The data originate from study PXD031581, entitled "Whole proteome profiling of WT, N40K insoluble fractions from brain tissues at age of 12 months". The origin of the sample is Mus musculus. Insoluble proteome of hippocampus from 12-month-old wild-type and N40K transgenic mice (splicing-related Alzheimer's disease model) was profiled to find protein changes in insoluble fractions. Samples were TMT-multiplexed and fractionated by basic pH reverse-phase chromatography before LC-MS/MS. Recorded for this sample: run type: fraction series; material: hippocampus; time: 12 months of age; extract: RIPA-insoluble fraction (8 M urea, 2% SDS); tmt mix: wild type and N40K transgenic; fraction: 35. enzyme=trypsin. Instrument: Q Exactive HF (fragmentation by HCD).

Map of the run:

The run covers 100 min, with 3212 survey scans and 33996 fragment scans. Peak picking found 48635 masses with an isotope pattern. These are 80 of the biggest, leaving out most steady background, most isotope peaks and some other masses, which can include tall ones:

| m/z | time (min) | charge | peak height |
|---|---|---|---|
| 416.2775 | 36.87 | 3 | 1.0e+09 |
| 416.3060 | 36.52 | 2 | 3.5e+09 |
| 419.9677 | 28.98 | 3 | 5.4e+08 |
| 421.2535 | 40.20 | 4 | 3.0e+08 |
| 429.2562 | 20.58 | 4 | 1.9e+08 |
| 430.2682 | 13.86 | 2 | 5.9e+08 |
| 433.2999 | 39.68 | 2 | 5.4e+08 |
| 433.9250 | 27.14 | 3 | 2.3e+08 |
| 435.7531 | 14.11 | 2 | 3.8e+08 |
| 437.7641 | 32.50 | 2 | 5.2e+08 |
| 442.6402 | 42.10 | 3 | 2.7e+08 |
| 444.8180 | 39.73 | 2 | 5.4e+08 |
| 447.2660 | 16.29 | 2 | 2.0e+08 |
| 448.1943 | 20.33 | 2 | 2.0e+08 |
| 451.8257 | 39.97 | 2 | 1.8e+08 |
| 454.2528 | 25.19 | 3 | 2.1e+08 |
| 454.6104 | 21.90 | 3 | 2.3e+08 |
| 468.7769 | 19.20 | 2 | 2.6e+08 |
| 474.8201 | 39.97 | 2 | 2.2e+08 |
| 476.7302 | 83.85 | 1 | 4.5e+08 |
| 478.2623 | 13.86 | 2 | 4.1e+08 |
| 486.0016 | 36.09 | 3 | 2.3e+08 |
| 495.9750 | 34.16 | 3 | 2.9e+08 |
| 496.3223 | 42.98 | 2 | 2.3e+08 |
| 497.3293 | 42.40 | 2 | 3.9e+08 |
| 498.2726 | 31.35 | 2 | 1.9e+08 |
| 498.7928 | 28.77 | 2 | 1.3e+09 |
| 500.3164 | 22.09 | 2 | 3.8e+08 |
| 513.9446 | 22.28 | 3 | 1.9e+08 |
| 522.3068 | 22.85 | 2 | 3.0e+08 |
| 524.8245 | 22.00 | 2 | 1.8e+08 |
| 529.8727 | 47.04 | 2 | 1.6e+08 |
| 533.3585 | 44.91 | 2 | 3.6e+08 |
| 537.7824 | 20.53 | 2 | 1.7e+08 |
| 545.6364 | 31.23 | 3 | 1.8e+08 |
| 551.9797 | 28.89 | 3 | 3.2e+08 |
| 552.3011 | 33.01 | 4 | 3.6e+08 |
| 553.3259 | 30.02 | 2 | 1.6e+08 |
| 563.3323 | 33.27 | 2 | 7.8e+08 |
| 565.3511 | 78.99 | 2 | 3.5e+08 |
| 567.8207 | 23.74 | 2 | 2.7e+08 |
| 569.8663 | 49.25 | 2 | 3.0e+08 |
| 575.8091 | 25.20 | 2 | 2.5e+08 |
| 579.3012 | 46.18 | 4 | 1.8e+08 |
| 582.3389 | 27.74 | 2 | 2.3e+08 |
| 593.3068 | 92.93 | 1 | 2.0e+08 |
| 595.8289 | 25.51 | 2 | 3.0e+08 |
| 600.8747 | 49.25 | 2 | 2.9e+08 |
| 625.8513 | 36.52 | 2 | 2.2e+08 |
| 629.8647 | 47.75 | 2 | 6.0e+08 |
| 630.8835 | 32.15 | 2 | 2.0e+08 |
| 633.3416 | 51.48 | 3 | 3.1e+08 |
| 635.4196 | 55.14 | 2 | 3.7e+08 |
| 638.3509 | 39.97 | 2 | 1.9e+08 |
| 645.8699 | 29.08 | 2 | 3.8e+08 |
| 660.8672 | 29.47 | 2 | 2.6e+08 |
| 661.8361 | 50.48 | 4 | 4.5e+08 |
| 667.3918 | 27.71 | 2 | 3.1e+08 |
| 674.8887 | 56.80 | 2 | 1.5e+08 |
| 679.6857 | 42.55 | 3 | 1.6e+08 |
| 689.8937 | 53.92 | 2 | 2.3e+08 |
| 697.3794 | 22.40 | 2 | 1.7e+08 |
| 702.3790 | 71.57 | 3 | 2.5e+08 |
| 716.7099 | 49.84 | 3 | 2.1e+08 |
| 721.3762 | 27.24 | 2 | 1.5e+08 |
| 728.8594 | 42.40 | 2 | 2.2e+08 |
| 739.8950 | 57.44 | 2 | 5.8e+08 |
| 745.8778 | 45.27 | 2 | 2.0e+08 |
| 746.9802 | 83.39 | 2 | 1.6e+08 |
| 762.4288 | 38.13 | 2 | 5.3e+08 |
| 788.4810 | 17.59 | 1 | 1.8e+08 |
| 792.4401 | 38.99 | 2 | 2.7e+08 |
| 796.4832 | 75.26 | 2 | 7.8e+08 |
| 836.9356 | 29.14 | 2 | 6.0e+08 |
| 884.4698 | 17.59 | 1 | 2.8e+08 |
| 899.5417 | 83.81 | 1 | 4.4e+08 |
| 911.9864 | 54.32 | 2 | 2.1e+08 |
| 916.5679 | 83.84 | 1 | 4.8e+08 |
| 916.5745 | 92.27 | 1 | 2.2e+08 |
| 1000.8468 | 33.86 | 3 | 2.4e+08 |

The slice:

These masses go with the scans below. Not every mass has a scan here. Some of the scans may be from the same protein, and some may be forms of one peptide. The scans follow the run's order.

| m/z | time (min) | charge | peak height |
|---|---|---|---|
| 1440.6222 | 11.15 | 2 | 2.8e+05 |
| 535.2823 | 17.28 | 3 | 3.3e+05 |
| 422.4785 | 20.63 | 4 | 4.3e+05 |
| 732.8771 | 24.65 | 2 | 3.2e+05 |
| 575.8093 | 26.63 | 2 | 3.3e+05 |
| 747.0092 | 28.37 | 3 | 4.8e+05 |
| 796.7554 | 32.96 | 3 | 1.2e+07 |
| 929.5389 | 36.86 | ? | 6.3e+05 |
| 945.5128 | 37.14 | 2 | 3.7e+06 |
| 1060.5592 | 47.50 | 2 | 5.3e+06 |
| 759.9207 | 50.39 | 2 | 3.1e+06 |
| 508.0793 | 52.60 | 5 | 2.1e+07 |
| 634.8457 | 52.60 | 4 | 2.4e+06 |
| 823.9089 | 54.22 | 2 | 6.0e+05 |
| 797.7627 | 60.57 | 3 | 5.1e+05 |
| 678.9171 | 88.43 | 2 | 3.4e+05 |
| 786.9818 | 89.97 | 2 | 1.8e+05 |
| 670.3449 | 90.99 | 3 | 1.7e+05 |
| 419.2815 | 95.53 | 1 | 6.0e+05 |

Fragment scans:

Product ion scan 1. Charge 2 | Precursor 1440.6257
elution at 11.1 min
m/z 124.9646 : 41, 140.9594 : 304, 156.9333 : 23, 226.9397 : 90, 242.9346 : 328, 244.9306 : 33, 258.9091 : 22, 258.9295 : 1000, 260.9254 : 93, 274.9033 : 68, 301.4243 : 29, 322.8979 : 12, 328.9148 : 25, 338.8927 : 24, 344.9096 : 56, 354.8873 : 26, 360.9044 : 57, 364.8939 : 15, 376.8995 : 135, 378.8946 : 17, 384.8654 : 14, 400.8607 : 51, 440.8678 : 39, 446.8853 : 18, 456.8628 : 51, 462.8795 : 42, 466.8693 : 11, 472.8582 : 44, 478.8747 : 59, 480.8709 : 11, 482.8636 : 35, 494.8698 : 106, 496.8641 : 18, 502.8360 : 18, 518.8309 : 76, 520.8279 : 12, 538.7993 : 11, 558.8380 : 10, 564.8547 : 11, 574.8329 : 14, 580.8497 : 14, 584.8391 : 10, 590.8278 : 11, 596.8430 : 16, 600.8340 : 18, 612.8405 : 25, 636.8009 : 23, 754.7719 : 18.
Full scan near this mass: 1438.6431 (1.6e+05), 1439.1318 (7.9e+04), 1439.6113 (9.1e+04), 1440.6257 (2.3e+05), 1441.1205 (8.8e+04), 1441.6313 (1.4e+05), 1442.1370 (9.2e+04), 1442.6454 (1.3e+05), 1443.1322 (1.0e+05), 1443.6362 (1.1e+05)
Best match: unassigned

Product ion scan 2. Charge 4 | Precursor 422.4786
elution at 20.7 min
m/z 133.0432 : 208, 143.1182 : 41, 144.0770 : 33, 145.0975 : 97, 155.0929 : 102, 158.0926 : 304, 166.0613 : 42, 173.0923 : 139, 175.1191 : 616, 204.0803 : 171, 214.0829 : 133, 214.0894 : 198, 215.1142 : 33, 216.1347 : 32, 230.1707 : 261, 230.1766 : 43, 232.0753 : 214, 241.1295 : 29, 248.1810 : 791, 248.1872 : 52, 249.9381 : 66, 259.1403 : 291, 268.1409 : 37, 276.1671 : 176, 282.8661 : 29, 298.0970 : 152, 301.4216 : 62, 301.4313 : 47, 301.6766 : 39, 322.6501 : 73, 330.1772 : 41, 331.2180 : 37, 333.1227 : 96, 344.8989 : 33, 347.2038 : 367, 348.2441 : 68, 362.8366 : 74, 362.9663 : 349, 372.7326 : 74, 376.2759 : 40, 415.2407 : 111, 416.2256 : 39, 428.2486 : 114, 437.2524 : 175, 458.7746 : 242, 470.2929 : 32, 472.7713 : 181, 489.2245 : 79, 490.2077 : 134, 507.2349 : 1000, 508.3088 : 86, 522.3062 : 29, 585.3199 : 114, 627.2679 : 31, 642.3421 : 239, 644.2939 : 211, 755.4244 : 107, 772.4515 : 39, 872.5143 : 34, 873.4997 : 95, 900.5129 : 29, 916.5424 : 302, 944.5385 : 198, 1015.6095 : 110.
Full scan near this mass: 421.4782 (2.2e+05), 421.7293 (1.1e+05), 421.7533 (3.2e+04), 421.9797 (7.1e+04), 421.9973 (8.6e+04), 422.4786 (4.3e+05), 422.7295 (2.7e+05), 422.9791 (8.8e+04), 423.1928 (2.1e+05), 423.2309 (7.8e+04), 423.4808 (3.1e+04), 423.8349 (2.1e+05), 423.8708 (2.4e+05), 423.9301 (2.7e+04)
Best match: (+229.16)-TRDGLTAVHC(+57.02)ATR
Reliability: 99%
Source protein: SH3 and multiple ankyrin repeat domains protein 3 (Shank3, Q4ACU6)
Fragment matches: 175.1191 [y1+] | 276.1671 [y2+] | 347.2038 [y3+] | 507.2349 [y4+] | 644.2939 [y5+] | 322.6501 [y5++] | 331.2180 [b1+] | 301.6766 [b3++] | 772.4515 [b5+] | 873.4997 [b6+] | 437.2524 [b6++] | 944.5385 [b7+] | 472.7713 [b7++] | 522.3062 [b8++] | 158.0926 [y1-NH3+] | 259.1403 [y2-NH3+] | 330.1772 [y3-NH3+] | 489.2245 [y4-H2O+] | 490.2077 [y4-NH3+] | 627.2679 [y5-NH3+] | 470.2929 [b2-NH3+] | 585.3199 [b3-NH3+] | 642.3421 [b4-NH3+] | 755.4244 [b5-NH3+] | 428.2486 [b6-H2O++] | 916.5424 [a7+] | 145.0975 [int(TA-CO)] | 173.0923 [int(TA)] | 204.0803 [int(C(+57.02)A-CO)] | 232.0753 [int(C(+57.02)A)] | 298.0970 [int(HC(+57.02))] | 333.1227 [int(C(+57.02)AT)] | 133.0432 [immonium C(cam)] | 230.1707 [whole tag]

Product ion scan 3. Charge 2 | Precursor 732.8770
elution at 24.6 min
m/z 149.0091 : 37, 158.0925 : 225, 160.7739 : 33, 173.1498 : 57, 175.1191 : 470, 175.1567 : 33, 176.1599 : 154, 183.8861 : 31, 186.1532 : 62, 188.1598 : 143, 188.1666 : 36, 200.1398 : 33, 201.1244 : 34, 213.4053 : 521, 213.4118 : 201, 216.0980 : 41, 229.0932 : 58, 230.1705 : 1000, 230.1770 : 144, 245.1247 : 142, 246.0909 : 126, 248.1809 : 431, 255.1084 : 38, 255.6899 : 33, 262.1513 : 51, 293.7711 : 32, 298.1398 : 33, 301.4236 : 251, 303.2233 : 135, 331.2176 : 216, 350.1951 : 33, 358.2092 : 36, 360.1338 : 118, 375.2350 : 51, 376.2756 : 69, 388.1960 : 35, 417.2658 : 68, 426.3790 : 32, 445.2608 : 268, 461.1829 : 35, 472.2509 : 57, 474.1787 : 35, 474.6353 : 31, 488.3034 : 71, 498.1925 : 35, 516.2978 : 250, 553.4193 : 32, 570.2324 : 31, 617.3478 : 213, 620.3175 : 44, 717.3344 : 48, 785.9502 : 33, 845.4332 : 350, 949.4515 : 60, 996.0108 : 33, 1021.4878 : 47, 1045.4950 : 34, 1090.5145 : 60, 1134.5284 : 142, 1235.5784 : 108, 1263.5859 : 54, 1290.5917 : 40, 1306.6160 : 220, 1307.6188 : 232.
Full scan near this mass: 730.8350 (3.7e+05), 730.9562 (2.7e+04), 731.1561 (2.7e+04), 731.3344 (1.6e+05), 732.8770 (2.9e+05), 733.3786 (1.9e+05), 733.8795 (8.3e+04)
Best match: (+229.16)-TNATNNMNLSR
Reliability: 99%
Source protein: E3 ubiquitin-protein ligase HECTD1 (Hectd1, Q69ZR2)
Fragment matches: 175.1191 [y1+] | 262.1513 [y2+] | 375.2350 [y3+] | 620.3175 [y5+] | 949.4515 [y8+] | 1134.5284 [y10+] | 331.2176 [b1+] | 445.2608 [b2+] | 516.2978 [b3+] | 617.3478 [b4+] | 845.4332 [b6+] | 1090.5145 [b8+] | 158.0925 [y1-NH3+] | 245.1247 [y2-NH3+] | 358.2092 [y3-NH3+] | 472.2509 [y4-NH3+] | 717.3344 [y6-NH3+] | 303.2233 [a1+] | 417.2658 [a2+] | 488.3034 [a3+] | 360.1338 [int(NNM)] | 461.1829 [int(TNNM)] | 474.1787 [int(NNMN)] | 230.1705 [whole tag]

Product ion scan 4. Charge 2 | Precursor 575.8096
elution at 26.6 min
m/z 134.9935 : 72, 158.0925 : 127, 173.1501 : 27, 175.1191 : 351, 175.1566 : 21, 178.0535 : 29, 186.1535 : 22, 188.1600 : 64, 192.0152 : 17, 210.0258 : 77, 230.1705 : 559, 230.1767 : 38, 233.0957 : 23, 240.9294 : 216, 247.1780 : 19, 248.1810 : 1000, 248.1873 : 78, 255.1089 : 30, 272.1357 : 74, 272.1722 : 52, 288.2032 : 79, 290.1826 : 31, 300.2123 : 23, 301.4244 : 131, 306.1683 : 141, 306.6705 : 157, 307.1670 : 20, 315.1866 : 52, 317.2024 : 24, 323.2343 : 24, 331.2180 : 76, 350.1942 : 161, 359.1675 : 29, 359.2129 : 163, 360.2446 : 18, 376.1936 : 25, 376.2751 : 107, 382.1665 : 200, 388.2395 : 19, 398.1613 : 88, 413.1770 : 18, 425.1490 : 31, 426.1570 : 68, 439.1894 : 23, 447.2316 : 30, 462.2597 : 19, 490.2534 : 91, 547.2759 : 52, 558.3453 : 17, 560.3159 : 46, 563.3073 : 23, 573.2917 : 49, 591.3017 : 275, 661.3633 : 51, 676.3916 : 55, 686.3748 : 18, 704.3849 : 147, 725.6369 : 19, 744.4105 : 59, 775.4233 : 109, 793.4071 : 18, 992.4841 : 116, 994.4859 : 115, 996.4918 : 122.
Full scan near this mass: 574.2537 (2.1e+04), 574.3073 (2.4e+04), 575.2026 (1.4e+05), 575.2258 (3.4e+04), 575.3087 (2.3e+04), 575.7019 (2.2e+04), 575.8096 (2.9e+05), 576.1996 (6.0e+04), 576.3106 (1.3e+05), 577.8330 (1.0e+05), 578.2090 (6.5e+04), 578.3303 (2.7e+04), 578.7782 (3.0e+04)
Best match: (+229.16)-EMTLASNR
Reliability: 99%
Source protein: Vacuolar protein sorting-associated protein 37B (Vps37b, Q8R0J7)
Fragment matches: 175.1191 [y1+] | 376.1936 [y3+] | 447.2316 [y4+] | 560.3159 [y5+] | 661.3633 [y6+] | 359.2129 [b1+] | 490.2534 [b2+] | 591.3017 [b3+] | 704.3849 [b4+] | 775.4233 [b5+] | 158.0925 [y1-NH3+] | 272.1357 [y2-NH3+] | 359.1675 [y3-NH3+] | 573.2917 [b3-H2O+] | 686.3748 [b4-H2O+] | 331.2180 [a1+] | 462.2597 [a2+] | 563.3073 [a3+] | 676.3916 [a4+] | 230.1705 [whole tag]

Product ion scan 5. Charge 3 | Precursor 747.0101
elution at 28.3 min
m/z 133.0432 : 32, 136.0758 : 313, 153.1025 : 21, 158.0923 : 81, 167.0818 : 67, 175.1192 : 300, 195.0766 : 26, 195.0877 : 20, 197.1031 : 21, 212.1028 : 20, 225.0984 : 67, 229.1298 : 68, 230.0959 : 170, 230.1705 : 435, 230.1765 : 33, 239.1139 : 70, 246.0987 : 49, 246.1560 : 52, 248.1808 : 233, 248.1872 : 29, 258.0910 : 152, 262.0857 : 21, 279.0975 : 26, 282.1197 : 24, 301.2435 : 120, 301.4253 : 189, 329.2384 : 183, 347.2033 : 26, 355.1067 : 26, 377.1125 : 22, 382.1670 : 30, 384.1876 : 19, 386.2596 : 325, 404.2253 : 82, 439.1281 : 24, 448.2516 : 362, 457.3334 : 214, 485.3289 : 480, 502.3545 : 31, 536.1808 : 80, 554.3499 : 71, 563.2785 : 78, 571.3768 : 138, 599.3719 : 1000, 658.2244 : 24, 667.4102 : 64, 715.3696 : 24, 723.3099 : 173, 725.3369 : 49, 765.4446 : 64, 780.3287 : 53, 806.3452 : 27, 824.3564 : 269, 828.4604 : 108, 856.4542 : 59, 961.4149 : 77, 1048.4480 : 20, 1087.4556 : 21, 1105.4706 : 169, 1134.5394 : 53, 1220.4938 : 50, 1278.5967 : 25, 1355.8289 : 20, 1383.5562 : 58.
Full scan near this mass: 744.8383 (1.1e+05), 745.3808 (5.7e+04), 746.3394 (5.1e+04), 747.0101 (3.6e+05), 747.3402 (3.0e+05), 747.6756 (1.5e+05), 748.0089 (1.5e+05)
Best match: (+229.16)-VGVNPC(+57.02)YDGSHTC(+57.02)DTTAR
Reliability: 99%
Source protein: Nidogen-2 (Nid2, O88322)
Fragment matches: 175.1192 [y1+] | 246.1560 [y2+] | 347.2033 [y3+] | 448.2516 [y4+] | 563.2785 [y5+] | 723.3099 [y6+] | 824.3564 [y7+] | 961.4149 [y8+] | 1048.4480 [y9+] | 1105.4706 [y10+] | 1220.4938 [y11+] | 1383.5562 [y12+] | 329.2384 [b1+] | 386.2596 [b2+] | 485.3289 [b3+] | 599.3719 [b4+] | 856.4542 [b6+] | 1134.5394 [b8+] | 1278.5967 [b10+] | 158.0923 [y1-NH3+] | 229.1298 [y2-NH3+] | 806.3452 [y7-H2O+] | 1087.4556 [y10-H2O+] | 301.2435 [a1+] | 457.3334 [a3+] | 571.3768 [a4+] | 828.4604 [a6+] | 197.1031 [int(SH-CO)] | 212.1028 [int(NP)] | 225.0984 [int(SH)] | 230.0959 [int(PC(+57.02)-CO)] | 239.1139 [int(HT)] | 258.0910 [int(PC(+57.02))] | 262.0857 [int(TC(+57.02))] | 279.0975 [int(YD)] | 282.1197 [int(GSH)] | 377.1125 [int(TC(+57.02)D)] | 439.1281 [int(C(+57.02)YD)] | 536.1808 [int(PC(+57.02)YD)] | 133.0432 [immonium C(cam)] | 136.0758 [immonium Y] | 230.1705 [whole tag]

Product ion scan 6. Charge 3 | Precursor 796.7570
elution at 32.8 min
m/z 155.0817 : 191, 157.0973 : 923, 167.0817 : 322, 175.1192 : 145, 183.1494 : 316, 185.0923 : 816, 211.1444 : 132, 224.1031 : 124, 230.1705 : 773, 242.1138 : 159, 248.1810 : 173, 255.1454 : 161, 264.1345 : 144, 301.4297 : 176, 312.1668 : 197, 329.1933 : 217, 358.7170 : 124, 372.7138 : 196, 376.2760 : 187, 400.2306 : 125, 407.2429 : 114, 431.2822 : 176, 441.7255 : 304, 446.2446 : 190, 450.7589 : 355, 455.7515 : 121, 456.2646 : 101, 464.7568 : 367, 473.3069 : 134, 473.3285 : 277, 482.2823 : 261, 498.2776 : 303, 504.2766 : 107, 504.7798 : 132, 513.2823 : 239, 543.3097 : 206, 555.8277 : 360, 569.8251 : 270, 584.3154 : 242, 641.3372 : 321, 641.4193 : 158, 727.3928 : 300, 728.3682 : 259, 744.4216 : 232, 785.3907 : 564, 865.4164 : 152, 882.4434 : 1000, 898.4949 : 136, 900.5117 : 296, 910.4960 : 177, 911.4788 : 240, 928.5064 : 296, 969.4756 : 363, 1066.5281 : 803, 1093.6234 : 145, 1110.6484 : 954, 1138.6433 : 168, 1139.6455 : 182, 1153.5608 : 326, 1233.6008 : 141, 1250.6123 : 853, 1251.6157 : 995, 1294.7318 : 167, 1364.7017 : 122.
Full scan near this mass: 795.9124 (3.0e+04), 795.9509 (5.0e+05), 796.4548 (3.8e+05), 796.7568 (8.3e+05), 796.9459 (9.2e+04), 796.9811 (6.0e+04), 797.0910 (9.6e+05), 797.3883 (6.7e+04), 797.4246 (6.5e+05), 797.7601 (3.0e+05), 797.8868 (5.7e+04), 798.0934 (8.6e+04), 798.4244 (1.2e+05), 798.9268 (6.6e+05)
Best match: (+229.16)-SRSPSPSPLPSPSPGSGPSAGPR
Reliability: 99%
Source protein: SH3 and multiple ankyrin repeat domains protein 3 (Shank3, Q4ACU6)
Fragment matches: 175.1192 [y1+] | 329.1933 [y3+] | 400.2306 [y4+] | 584.3154 [y6+] | 641.3372 [y7+] | 728.3682 [y8+] | 785.3907 [y9+] | 882.4434 [y10+] | 441.7255 [y10++] | 969.4756 [y11+] | 1066.5281 [y12+] | 1153.5608 [y13+] | 1250.6123 [y14+] | 473.3069 [b2+] | 744.4216 [b5+] | 372.7138 [b5++] | 928.5064 [b7+] | 464.7568 [b7++] | 513.2823 [b8++] | 1138.6433 [b9+] | 569.8251 [b9++] | 255.1454 [y2-NH3+] | 312.1668 [y3-NH3+] | 865.4164 [y10-NH3+] | 543.3097 [b3-NH3+] | 727.3928 [b5-NH3+] | 910.4960 [b7-H2O+] | 911.4788 [b7-NH3+] | 455.7515 [b7-H2O++] | 504.2766 [b8-H2O++] | 900.5117 [a7+] | 1110.6484 [a9+] | 155.0817 [int(PG)] | 157.0973 [int(SP-CO)] | 167.0817 [int(SP-H2O)] | 183.1494 [int(PL-CO)] | 185.0923 [int(SP)] | 211.1444 [int(PL)] | 224.1031 [int(SPG-H2O)] | 242.1138 [int(SPG)] | 230.1705 [whole tag] | 504.7798 [b8-H2O++ iso1] | 1139.6455 [b9+ iso1] | 1251.6157 [y14+ iso1]

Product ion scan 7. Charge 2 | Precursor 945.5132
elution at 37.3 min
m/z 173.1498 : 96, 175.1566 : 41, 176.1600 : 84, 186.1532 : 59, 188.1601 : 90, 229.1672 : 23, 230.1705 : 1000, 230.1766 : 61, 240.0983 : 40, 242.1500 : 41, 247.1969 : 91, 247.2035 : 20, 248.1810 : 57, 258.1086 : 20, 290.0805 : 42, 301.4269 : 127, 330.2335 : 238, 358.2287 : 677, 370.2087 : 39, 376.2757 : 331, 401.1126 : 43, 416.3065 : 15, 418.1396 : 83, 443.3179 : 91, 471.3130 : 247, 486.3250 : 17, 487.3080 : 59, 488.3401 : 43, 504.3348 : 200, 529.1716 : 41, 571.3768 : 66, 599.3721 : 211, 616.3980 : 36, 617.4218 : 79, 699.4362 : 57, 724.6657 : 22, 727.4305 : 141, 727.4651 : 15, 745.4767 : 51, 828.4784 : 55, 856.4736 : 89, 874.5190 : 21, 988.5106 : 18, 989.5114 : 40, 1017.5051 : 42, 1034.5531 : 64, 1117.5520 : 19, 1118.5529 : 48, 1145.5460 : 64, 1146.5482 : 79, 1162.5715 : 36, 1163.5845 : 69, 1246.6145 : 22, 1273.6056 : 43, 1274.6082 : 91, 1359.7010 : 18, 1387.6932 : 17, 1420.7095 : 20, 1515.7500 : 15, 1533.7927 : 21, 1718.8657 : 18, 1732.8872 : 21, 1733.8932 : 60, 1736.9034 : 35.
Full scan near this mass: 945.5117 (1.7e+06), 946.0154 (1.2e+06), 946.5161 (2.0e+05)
Best match: (+229.16)-QLQQEC(+57.02)EQLQK(+229.16)
Reliability: 99%
Source protein: Serine/threonine-protein kinase SIK3 (Sik3, Q6P4S6)
Fragment matches: 376.2757 [y1+] | 504.3348 [y2+] | 617.4218 [y3+] | 745.4767 [y4+] | 874.5190 [y5+] | 1034.5531 [y6+] | 1163.5845 [y7+] | 358.2287 [b1+] | 471.3130 [b2+] | 599.3721 [b3+] | 727.4305 [b4+] | 856.4736 [b5+] | 1145.5460 [b7+] | 1273.6056 [b8+] | 486.3250 [y2-H2O+] | 487.3080 [y2-NH3+] | 727.4651 [y4-H2O+] | 330.2335 [a1+] | 443.3179 [a2+] | 571.3768 [a3+] | 699.4362 [a4+] | 828.4784 [a5+] | 1117.5520 [a7+] | 240.0983 [int(QE-H2O)] | 242.1500 [int(LQ)] | 258.1086 [int(QE)] | 290.0805 [int(EC(+57.02))] | 370.2087 [int(LQQ)] | 418.1396 [int(QEC(+57.02))] | 230.1705 [whole tag] | 1146.5482 [b7+ iso1]

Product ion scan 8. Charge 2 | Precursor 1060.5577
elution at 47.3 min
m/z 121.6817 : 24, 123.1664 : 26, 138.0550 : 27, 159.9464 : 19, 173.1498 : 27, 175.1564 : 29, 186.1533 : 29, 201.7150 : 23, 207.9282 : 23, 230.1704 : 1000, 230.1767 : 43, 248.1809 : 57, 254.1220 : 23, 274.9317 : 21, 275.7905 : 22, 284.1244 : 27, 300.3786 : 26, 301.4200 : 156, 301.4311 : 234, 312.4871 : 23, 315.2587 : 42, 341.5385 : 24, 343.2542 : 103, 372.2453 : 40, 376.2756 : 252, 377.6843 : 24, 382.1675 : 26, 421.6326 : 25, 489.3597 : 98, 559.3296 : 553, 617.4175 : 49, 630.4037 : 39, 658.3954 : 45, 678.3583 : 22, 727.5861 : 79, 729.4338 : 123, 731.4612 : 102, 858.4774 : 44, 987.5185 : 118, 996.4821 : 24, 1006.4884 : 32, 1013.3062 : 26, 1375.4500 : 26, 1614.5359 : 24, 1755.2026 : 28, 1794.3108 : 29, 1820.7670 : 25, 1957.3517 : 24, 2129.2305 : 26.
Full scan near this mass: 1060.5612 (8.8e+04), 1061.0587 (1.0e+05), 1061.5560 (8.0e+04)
Best match: (+229.16)-LTDVAEEC(+57.02)QNNQLK(+229.16)
Reliability: 99%
Source protein: 1-phosphatidylinositol 4,5-bisphosphate phosphodiesterase beta-1 (Plcb1, Q9Z1B3)
Fragment matches: 376.2756 [y1+] | 489.3597 [y2+] | 617.4175 [y3+] | 731.4612 [y4+] | 343.2542 [b1+] | 559.3296 [b3+] | 658.3954 [b4+] | 729.4338 [b5+] | 858.4774 [b6+] | 987.5185 [b7+] | 315.2587 [a1+] | 630.4037 [a4+] | 230.1704 [whole tag]

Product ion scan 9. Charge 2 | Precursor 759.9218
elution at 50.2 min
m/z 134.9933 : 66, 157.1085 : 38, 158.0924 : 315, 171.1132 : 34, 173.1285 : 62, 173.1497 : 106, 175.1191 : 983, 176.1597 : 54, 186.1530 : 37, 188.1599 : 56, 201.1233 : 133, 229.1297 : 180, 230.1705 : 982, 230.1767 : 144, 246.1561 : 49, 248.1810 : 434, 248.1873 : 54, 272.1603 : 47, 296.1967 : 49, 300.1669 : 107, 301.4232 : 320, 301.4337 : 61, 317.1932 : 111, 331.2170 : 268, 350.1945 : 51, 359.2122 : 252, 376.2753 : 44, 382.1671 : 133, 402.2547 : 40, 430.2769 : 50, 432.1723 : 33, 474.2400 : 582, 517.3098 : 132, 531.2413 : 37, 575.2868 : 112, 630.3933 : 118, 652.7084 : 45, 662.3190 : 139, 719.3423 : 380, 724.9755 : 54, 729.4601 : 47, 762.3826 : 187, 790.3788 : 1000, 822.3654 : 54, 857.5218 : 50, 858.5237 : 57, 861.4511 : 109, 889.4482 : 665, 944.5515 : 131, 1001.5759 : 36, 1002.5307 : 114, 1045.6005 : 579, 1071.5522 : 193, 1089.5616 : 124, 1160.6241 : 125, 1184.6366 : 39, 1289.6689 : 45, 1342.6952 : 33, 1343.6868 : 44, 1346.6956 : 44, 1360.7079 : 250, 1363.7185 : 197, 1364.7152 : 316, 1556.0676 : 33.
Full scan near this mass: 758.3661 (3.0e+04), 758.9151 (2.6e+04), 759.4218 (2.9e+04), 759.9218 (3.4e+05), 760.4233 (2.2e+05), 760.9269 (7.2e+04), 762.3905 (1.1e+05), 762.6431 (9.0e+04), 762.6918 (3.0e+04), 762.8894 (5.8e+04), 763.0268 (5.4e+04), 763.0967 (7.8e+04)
Best match: (+229.16)-EDTSGAVLSLAAR
Reliability: 99%
Source protein: Nidogen-2 (Nid2, O88322)
Fragment matches: 175.1191 [y1+] | 246.1561 [y2+] | 317.1932 [y3+] | 430.2769 [y4+] | 517.3098 [y5+] | 630.3933 [y6+] | 729.4601 [y7+] | 857.5218 [y9+] | 944.5515 [y10+] | 1045.6005 [y11+] | 1160.6241 [y12+] | 359.2122 [b1+] | 474.2400 [b2+] | 575.2868 [b3+] | 662.3190 [b4+] | 719.3423 [b5+] | 790.3788 [b6+] | 889.4482 [b7+] | 1002.5307 [b8+] | 1089.5616 [b9+] | 157.1085 [y1-H2O+] | 158.0924 [y1-NH3+] | 229.1297 [y2-NH3+] | 300.1669 [y3-NH3+] | 1071.5522 [b9-H2O+] | 1184.6366 [b10-H2O+] | 331.2170 [a1+] | 762.3826 [a6+] | 861.4511 [a7+] | 171.1132 [int(AV)] | 173.1285 [int(LS-CO)] | 201.1233 [int(LS)] | 272.1603 [int(SLA)] | 230.1705 [whole tag]

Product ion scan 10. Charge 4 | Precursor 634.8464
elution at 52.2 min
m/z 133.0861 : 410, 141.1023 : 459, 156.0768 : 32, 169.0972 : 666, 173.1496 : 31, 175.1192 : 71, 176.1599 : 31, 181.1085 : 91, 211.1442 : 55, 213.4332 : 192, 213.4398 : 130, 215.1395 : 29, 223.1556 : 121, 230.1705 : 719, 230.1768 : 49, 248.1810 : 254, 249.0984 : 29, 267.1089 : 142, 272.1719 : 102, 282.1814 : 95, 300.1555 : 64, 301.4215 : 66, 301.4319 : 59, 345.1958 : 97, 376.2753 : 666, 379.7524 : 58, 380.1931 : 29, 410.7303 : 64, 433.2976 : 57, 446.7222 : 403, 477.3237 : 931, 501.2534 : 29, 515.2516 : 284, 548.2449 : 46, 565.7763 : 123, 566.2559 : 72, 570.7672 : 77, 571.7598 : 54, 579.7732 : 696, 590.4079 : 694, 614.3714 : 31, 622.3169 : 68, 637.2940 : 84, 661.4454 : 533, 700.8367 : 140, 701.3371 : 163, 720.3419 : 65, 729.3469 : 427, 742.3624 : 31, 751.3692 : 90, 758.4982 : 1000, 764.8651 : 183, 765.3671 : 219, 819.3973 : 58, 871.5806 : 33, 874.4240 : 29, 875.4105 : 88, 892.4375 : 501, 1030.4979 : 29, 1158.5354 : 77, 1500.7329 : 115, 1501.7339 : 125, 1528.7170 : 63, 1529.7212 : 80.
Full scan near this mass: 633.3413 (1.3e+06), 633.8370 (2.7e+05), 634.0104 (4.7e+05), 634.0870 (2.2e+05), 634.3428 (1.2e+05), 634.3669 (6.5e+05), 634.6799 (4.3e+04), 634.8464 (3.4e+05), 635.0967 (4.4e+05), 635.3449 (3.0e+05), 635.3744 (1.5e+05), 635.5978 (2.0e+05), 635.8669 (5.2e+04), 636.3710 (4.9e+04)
Best match: (+229.16)-DRFEDHEIEGAHLPALTK(+229.16)
Reliability: 99%
Source protein: SH3 and multiple ankyrin repeat domains protein 3 (Shank3, Q4ACU6)
Fragment matches: 376.2753 [y1+] | 477.3237 [y2+] | 590.4079 [y3+] | 661.4454 [y4+] | 758.4982 [y5+] | 379.7524 [y5++] | 871.5806 [y6+] | 345.1958 [b1+] | 892.4375 [b5+] | 446.7222 [b5++] | 515.2516 [b6++] | 1158.5354 [b7+] | 579.7732 [b7++] | 700.8367 [b9++] | 729.3469 [b10++] | 1528.7170 [b11+] | 764.8651 [b11++] | 874.4240 [b5-H2O+] | 875.4105 [b5-NH3+] | 570.7672 [b7-H2O++] | 720.3419 [b10-H2O++] | 1500.7329 [a11+] | 141.1023 [int(PA-CO)] | 169.0972 [int(PA)] | 211.1442 [int(LP)] | 215.1395 [int(LT)] | 249.0984 [int(HE-H2O)] | 267.1089 [int(HE)] | 282.1814 [int(LPA)] | 300.1555 [int(IEG)] | 380.1931 [int(HEI)] | 548.2449 [int(RFED)] | 230.1705 [whole tag] | 701.3371 [b9++ iso1] | 765.3671 [b11++ iso1] | 1501.7339 [a11+ iso1] | 1529.7212 [b11+ iso1]

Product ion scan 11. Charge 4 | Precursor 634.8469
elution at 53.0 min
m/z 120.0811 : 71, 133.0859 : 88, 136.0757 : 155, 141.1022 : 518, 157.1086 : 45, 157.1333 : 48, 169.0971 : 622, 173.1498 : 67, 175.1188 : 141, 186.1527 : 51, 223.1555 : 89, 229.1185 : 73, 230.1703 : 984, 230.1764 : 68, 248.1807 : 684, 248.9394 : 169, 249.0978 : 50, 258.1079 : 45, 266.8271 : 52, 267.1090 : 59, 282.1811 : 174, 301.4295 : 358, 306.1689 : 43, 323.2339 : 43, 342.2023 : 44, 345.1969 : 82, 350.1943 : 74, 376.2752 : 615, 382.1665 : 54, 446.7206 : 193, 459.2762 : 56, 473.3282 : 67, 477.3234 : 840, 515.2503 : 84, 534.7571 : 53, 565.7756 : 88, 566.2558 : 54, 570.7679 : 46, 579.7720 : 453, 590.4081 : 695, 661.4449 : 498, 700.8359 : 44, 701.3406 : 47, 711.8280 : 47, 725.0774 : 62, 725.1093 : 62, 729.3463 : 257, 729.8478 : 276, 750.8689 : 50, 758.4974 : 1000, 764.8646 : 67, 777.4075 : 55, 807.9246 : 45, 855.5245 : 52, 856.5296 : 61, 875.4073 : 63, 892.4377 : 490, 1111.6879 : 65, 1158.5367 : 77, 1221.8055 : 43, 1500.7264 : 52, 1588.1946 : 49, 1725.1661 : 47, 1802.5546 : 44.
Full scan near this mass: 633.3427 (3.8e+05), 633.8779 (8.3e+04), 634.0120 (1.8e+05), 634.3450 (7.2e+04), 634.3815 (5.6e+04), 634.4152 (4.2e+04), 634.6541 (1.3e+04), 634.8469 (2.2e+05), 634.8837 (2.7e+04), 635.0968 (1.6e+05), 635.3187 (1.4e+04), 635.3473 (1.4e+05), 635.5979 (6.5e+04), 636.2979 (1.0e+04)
Same precursor as scan 10. The peaks in common include scan 10's b9++, b10++, b11++, y1+, y2+, y3+, y4+ and y5+.
Best match: (+229.16)-DRFEDHEIEGAHLPALTK(+229.16)
Reliability: 99%
Source protein: SH3 and multiple ankyrin repeat domains protein 3 (Shank3, Q4ACU6)
Fragment matches: 376.2752 [y1+] | 477.3234 [y2+] | 590.4081 [y3+] | 661.4449 [y4+] | 758.4974 [y5+] | 345.1969 [b1+] | 777.4075 [b4+] | 892.4377 [b5+] | 446.7206 [b5++] | 515.2503 [b6++] | 1158.5367 [b7+] | 579.7720 [b7++] | 700.8359 [b9++] | 729.3463 [b10++] | 764.8646 [b11++] | 875.4073 [b5-NH3+] | 570.7679 [b7-H2O++] | 141.1022 [int(PA-CO)] | 169.0971 [int(PA)] | 249.0978 [int(HE-H2O)] | 258.1079 [int(EGA)] | 267.1090 [int(HE)] | 282.1811 [int(LPA)] | 120.0811 [immonium F] | 230.1703 [whole tag] | 701.3406 [b9++ iso1] | 729.8478 [b10++ iso1]

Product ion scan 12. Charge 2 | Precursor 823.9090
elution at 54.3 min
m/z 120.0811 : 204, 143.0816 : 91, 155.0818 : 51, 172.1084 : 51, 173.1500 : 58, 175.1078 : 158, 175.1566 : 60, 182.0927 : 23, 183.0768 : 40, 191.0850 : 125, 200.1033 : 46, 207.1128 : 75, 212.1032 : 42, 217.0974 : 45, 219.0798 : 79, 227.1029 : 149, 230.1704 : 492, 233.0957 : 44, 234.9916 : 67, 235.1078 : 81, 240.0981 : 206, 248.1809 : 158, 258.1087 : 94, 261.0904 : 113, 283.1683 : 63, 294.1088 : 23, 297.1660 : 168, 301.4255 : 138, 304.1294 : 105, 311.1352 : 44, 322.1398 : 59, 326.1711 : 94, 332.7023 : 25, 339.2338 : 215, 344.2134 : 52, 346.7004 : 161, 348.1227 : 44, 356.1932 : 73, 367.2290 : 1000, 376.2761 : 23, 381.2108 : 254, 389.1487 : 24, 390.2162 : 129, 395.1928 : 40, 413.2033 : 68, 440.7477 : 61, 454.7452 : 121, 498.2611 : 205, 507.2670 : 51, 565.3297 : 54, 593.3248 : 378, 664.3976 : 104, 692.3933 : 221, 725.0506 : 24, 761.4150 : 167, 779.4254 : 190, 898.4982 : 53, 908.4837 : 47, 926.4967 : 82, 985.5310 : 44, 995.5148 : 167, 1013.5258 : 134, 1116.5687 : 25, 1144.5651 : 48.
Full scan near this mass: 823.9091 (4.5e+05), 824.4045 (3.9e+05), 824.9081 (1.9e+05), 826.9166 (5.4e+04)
Best match: (+229.16)-HPEVSFSMEQAGV
Reliability: 99%
Source protein: Serine/threonine-protein kinase SIK3 (Sik3, Q6P4S6)
Fragment matches: 175.1078 [y2+] | 367.2290 [b1+] | 593.3248 [b3+] | 692.3933 [b4+] | 779.4254 [b5+] | 926.4967 [b6+] | 1013.5258 [b7+] | 507.2670 [b7++] | 1144.5651 [b8+] | 356.1932 [y4-H2O+] | 761.4150 [b5-H2O+] | 908.4837 [b6-H2O+] | 454.7452 [b6-H2O++] | 995.5148 [b7-H2O+] | 498.2611 [b7-H2O++] | 339.2338 [a1+] | 565.3297 [a3+] | 664.3976 [a4+] | 898.4982 [a6+] | 985.5310 [a7+] | 1116.5687 [a8+] | 172.1084 [int(QA-CO)] | 191.0850 [int(SM-CO)] | 200.1033 [int(QA)] | 207.1128 [int(SF-CO)] | 217.0974 [int(SF-H2O)] | 219.0798 [int(SM)] | 227.1029 [int(PE)] | 233.0957 [int(ME-CO)] | 235.1078 [int(SF)] | 240.0981 [int(EQ-H2O)] | 258.1087 [int(EQ)] | 261.0904 [int(ME)] | 304.1294 [int(SFS-H2O)] | 322.1398 [int(SFS)] | 326.1711 [int(PEV)] | 348.1227 [int(SME)] | 389.1487 [int(MEQ)] | 413.2033 [int(PEVS)] | 120.0811 [immonium F] | 230.1704 [whole tag]

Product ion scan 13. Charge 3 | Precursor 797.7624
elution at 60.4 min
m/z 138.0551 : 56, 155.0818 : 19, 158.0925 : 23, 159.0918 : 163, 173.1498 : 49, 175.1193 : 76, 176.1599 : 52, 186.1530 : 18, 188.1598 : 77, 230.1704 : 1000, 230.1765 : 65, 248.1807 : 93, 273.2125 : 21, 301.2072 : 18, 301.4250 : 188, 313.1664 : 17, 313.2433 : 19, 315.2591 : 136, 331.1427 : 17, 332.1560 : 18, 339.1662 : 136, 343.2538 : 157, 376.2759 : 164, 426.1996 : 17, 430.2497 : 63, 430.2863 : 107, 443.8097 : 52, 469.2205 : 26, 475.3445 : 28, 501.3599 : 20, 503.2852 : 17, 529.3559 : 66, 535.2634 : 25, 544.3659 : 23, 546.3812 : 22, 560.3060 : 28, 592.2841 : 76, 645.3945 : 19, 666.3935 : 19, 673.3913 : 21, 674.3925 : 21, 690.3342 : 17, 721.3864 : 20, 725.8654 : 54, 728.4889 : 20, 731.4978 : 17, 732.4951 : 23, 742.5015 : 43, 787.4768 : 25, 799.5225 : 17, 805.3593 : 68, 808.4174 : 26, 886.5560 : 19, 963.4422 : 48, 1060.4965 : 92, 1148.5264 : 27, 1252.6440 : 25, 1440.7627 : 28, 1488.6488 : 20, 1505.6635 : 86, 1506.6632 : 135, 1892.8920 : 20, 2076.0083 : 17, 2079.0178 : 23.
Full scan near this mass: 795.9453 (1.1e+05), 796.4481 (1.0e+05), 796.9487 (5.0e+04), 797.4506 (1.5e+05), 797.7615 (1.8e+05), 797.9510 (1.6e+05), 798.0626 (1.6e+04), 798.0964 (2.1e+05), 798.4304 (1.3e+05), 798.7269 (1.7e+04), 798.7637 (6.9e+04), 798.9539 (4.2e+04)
Best match: (+229.16)-ISVK(+229.16)PTC(+57.02)SPGWQGWSSR
Reliability: 99%
Source protein: Calsyntenin-1 (Clstn1, Q9EPL2)
Fragment matches: 175.1193 [y1+] | 535.2634 [y4+] | 592.2841 [y5+] | 963.4422 [y8+] | 1060.4965 [y9+] | 1505.6635 [y13+] | 343.2538 [b1+] | 430.2863 [b2+] | 529.3559 [b3+] | 443.8097 [b4++] | 666.3935 [b8++] | 158.0925 [y1-NH3+] | 332.1560 [y3-NH3+] | 315.2591 [a1+] | 501.3599 [a3+] | 331.1427 [int(GWS)] | 469.2205 [int(PGWQ)] | 544.3659 [int(SVK(+229.16))] | 159.0918 [immonium W] | 230.1704 [whole tag] | 1506.6632 [y13+ iso1]

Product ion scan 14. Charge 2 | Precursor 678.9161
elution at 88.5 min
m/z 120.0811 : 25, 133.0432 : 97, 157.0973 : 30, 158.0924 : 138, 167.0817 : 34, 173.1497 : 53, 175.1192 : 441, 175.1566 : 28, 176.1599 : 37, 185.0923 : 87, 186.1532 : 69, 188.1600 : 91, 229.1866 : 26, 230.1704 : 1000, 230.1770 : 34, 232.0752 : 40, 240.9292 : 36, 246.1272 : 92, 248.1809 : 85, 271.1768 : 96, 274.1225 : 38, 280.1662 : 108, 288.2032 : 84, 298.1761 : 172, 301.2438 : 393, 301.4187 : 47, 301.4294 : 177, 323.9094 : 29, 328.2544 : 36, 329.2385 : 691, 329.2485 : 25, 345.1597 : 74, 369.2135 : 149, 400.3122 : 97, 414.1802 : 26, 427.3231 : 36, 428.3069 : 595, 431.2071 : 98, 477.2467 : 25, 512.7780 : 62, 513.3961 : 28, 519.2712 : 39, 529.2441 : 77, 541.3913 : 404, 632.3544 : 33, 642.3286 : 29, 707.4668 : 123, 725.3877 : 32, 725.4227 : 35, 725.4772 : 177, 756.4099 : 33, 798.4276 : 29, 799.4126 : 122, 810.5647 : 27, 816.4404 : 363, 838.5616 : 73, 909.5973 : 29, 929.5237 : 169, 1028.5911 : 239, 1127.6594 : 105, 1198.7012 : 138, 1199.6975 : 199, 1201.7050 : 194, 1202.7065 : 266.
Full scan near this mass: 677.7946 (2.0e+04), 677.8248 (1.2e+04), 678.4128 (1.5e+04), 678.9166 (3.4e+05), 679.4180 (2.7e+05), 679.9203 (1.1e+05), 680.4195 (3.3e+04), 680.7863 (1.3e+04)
Best match: (+229.16)-VVLPSLAC(+57.02)LR
Reliability: 99%
Source protein: 1-phosphatidylinositol 4,5-bisphosphate phosphodiesterase beta-1 (Plcb1, Q9Z1B3)
Fragment matches: 175.1192 [y1+] | 288.2032 [y2+] | 519.2712 [y4+] | 632.3544 [y5+] | 816.4404 [y7+] | 929.5237 [y8+] | 1028.5911 [y9+] | 329.2385 [b1+] | 428.3069 [b2+] | 541.3913 [b3+] | 725.4772 [b5+] | 838.5616 [b6+] | 909.5973 [b7+] | 158.0924 [y1-NH3+] | 271.1768 [y2-NH3+] | 431.2071 [y3-NH3+] | 798.4276 [y7-H2O+] | 799.4126 [y7-NH3+] | 707.4668 [b5-H2O+] | 301.2438 [a1+] | 400.3122 [a2+] | 513.3961 [a3+] | 810.5647 [a6+] | 157.0973 [int(PS-CO)] | 167.0817 [int(PS-H2O)] | 185.0923 [int(PS)] | 232.0752 [int(AC(+57.02))] | 246.1272 [int(C(+57.02)L-CO)] | 274.1225 [int(C(+57.02)L)] | 280.1662 [int(LPS-H2O)] | 298.1761 [int(LPS)] | 345.1597 [int(LAC(+57.02))] | 369.2135 [int(PSLA)] | 529.2441 [int(PSLAC(+57.02))] | 642.3286 [int(PSLAC(+57.02)L)] | 133.0432 [immonium C(cam)] | 230.1704 [whole tag]

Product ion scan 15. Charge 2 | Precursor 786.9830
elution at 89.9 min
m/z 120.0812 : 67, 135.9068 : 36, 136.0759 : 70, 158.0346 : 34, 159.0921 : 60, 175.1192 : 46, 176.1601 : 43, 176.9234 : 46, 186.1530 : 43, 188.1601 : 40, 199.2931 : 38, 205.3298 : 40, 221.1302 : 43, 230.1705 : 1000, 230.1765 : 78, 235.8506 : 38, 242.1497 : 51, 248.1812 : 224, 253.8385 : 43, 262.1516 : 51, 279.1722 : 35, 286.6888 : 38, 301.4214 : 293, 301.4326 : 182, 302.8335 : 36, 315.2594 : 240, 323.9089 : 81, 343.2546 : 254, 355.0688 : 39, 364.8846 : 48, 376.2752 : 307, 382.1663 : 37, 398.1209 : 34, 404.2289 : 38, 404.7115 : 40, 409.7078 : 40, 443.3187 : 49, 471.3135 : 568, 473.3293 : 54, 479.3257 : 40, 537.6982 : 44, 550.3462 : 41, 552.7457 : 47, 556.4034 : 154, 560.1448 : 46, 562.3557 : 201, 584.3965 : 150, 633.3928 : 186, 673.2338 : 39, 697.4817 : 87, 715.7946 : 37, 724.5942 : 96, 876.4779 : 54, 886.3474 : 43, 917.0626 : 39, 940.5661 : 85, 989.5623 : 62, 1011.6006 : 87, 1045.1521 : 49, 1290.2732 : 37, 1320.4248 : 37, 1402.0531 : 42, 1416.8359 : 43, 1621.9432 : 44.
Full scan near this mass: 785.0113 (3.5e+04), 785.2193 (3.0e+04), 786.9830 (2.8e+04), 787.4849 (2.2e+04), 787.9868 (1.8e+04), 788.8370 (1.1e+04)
Best match: (+229.16)-LQILNEAWK(+229.16)
Reliability: 99%
Source protein: VPS35 endosomal protein-sorting factor-like (Vps35l, Q8BWQ6)
Fragment matches: 376.2752 [y1+] | 562.3557 [y2+] | 633.3928 [y3+] | 876.4779 [y5+] | 989.5623 [y6+] | 343.2546 [b1+] | 471.3135 [b2+] | 584.3965 [b3+] | 697.4817 [b4+] | 940.5661 [b6+] | 1011.6006 [b7+] | 315.2594 [a1+] | 443.3187 [a2+] | 556.4034 [a3+] | 242.1497 [int(QI)] | 159.0921 [immonium W] | 230.1705 [whole tag]

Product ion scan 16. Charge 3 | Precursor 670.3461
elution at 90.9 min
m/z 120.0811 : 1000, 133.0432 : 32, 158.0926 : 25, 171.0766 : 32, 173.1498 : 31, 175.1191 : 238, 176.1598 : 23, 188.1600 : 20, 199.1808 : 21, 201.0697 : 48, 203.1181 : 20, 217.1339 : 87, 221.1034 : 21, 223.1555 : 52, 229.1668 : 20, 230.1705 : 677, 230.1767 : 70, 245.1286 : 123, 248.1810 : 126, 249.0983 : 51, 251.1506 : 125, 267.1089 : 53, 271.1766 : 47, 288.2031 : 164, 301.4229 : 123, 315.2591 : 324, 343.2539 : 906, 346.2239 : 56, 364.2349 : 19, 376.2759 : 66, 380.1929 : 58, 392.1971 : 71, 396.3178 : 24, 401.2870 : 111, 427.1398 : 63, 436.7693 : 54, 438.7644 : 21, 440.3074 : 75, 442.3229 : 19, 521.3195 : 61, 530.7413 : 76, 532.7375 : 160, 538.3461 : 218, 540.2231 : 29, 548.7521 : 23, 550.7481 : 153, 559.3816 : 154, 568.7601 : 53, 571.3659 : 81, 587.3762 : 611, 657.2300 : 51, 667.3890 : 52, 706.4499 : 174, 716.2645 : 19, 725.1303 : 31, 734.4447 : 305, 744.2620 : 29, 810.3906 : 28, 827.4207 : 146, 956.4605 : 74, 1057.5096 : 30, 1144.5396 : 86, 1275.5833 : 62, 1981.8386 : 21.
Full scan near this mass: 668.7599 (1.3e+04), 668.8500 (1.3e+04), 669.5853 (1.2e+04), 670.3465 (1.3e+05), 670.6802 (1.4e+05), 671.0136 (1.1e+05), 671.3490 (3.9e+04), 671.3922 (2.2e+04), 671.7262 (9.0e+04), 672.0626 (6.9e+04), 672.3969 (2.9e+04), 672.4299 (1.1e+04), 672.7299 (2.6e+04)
Best match: (+229.16)-IPFFMSTEC(+57.02)EHLIR
Reliability: 99%
Source protein: Serine/threonine-protein kinase SIK3 (Sik3, Q6P4S6)
Fragment matches: 175.1191 [y1+] | 288.2031 [y2+] | 401.2870 [y3+] | 538.3461 [y4+] | 667.3890 [y5+] | 827.4207 [y6+] | 956.4605 [y7+] | 1057.5096 [y8+] | 1144.5396 [y9+] | 1275.5833 [y10+] | 343.2539 [b1+] | 440.3074 [b2+] | 587.3762 [b3+] | 734.4447 [b4+] | 158.0926 [y1-NH3+] | 271.1766 [y2-NH3+] | 521.3195 [y4-NH3+] | 810.3906 [y6-NH3+] | 315.2591 [a1+] | 559.3816 [a3+] | 706.4499 [a4+] | 217.1339 [int(PF-CO)] | 223.1555 [int(HL-CO)] | 245.1286 [int(PF)] | 249.0983 [int(EH-H2O)] | 251.1506 [int(HL)] | 267.1089 [int(EH)] | 364.2349 [int(HLI)] | 380.1929 [int(EHL)] | 392.1971 [int(PFF)] | 427.1398 [int(C(+57.02)EH)] | 540.2231 [int(C(+57.02)EHL)] | 120.0811 [immonium F] | 133.0432 [immonium C(cam)] | 230.1705 [whole tag]

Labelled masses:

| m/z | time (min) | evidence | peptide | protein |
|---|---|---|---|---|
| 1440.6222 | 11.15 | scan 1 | not assigned | - |
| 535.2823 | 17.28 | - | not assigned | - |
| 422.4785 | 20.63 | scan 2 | (+229.16)-TRDGLTAVHC(+57.02)ATR | Shank3 |
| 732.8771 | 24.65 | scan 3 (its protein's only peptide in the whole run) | (+229.16)-TNATNNMNLSR | Hectd1 (rests on one peptide) |
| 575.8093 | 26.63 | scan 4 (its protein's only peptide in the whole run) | (+229.16)-EMTLASNR | Vps37b (rests on one peptide) |
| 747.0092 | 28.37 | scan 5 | (+229.16)-VGVNPC(+57.02)YDGSHTC(+57.02)DTTAR | Nid2 |
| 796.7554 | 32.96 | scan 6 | (+229.16)-SRSPSPSPLPSPSPGSGPSAGPR | Shank3 |
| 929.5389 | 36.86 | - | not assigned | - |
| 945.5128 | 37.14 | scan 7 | (+229.16)-QLQQEC(+57.02)EQLQK(+229.16) | Sik3 |
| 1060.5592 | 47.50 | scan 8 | (+229.16)-LTDVAEEC(+57.02)QNNQLK(+229.16) | Plcb1 |
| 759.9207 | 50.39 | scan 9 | (+229.16)-EDTSGAVLSLAAR | Nid2 |
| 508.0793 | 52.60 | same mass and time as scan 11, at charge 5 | (+229.16)-DRFEDHEIEGAHLPALTK(+229.16) | Shank3 |
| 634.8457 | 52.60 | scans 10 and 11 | (+229.16)-DRFEDHEIEGAHLPALTK(+229.16) | Shank3 |
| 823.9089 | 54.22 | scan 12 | (+229.16)-HPEVSFSMEQAGV | Sik3 |
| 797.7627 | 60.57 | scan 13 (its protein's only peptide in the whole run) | (+229.16)-ISVK(+229.16)PTC(+57.02)SPGWQGWSSR | Clstn1 (rests on one peptide) |
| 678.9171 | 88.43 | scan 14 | (+229.16)-VVLPSLAC(+57.02)LR | Plcb1 |
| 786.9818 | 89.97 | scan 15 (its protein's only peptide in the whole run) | (+229.16)-LQILNEAWK(+229.16) | Vps35l (rests on one peptide) |
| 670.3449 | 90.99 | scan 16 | (+229.16)-IPFFMSTEC(+57.02)EHLIR | Sik3 |
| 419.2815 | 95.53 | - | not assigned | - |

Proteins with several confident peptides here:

- Scans 2, 6, 10 and 11: 3 peptides of SH3 and multiple ankyrin repeat domains protein 3 (Shank3, Q4ACU6). These scans cover residues 180-192, 1634-1656 and 1686-1703 of its 1730 residues.
- Scans 5 and 9: 2 peptides of Nidogen-2 (Nid2, O88322). These scans cover residues 126-138 and 781-798 of its 1403 residues.
- Scans 7, 12 and 16: 3 peptides of Serine/threonine-protein kinase SIK3 (Sik3, Q6P4S6). These scans cover residues 282-295, 698-708 and 1357-1369 of its 1369 residues.
- Scans 8 and 14: 2 peptides of 1-phosphatidylinositol 4,5-bisphosphate phosphodiesterase beta-1 (Plcb1, Q9Z1B3). These scans cover residues 737-746 and 1042-1055 of its 1216 residues.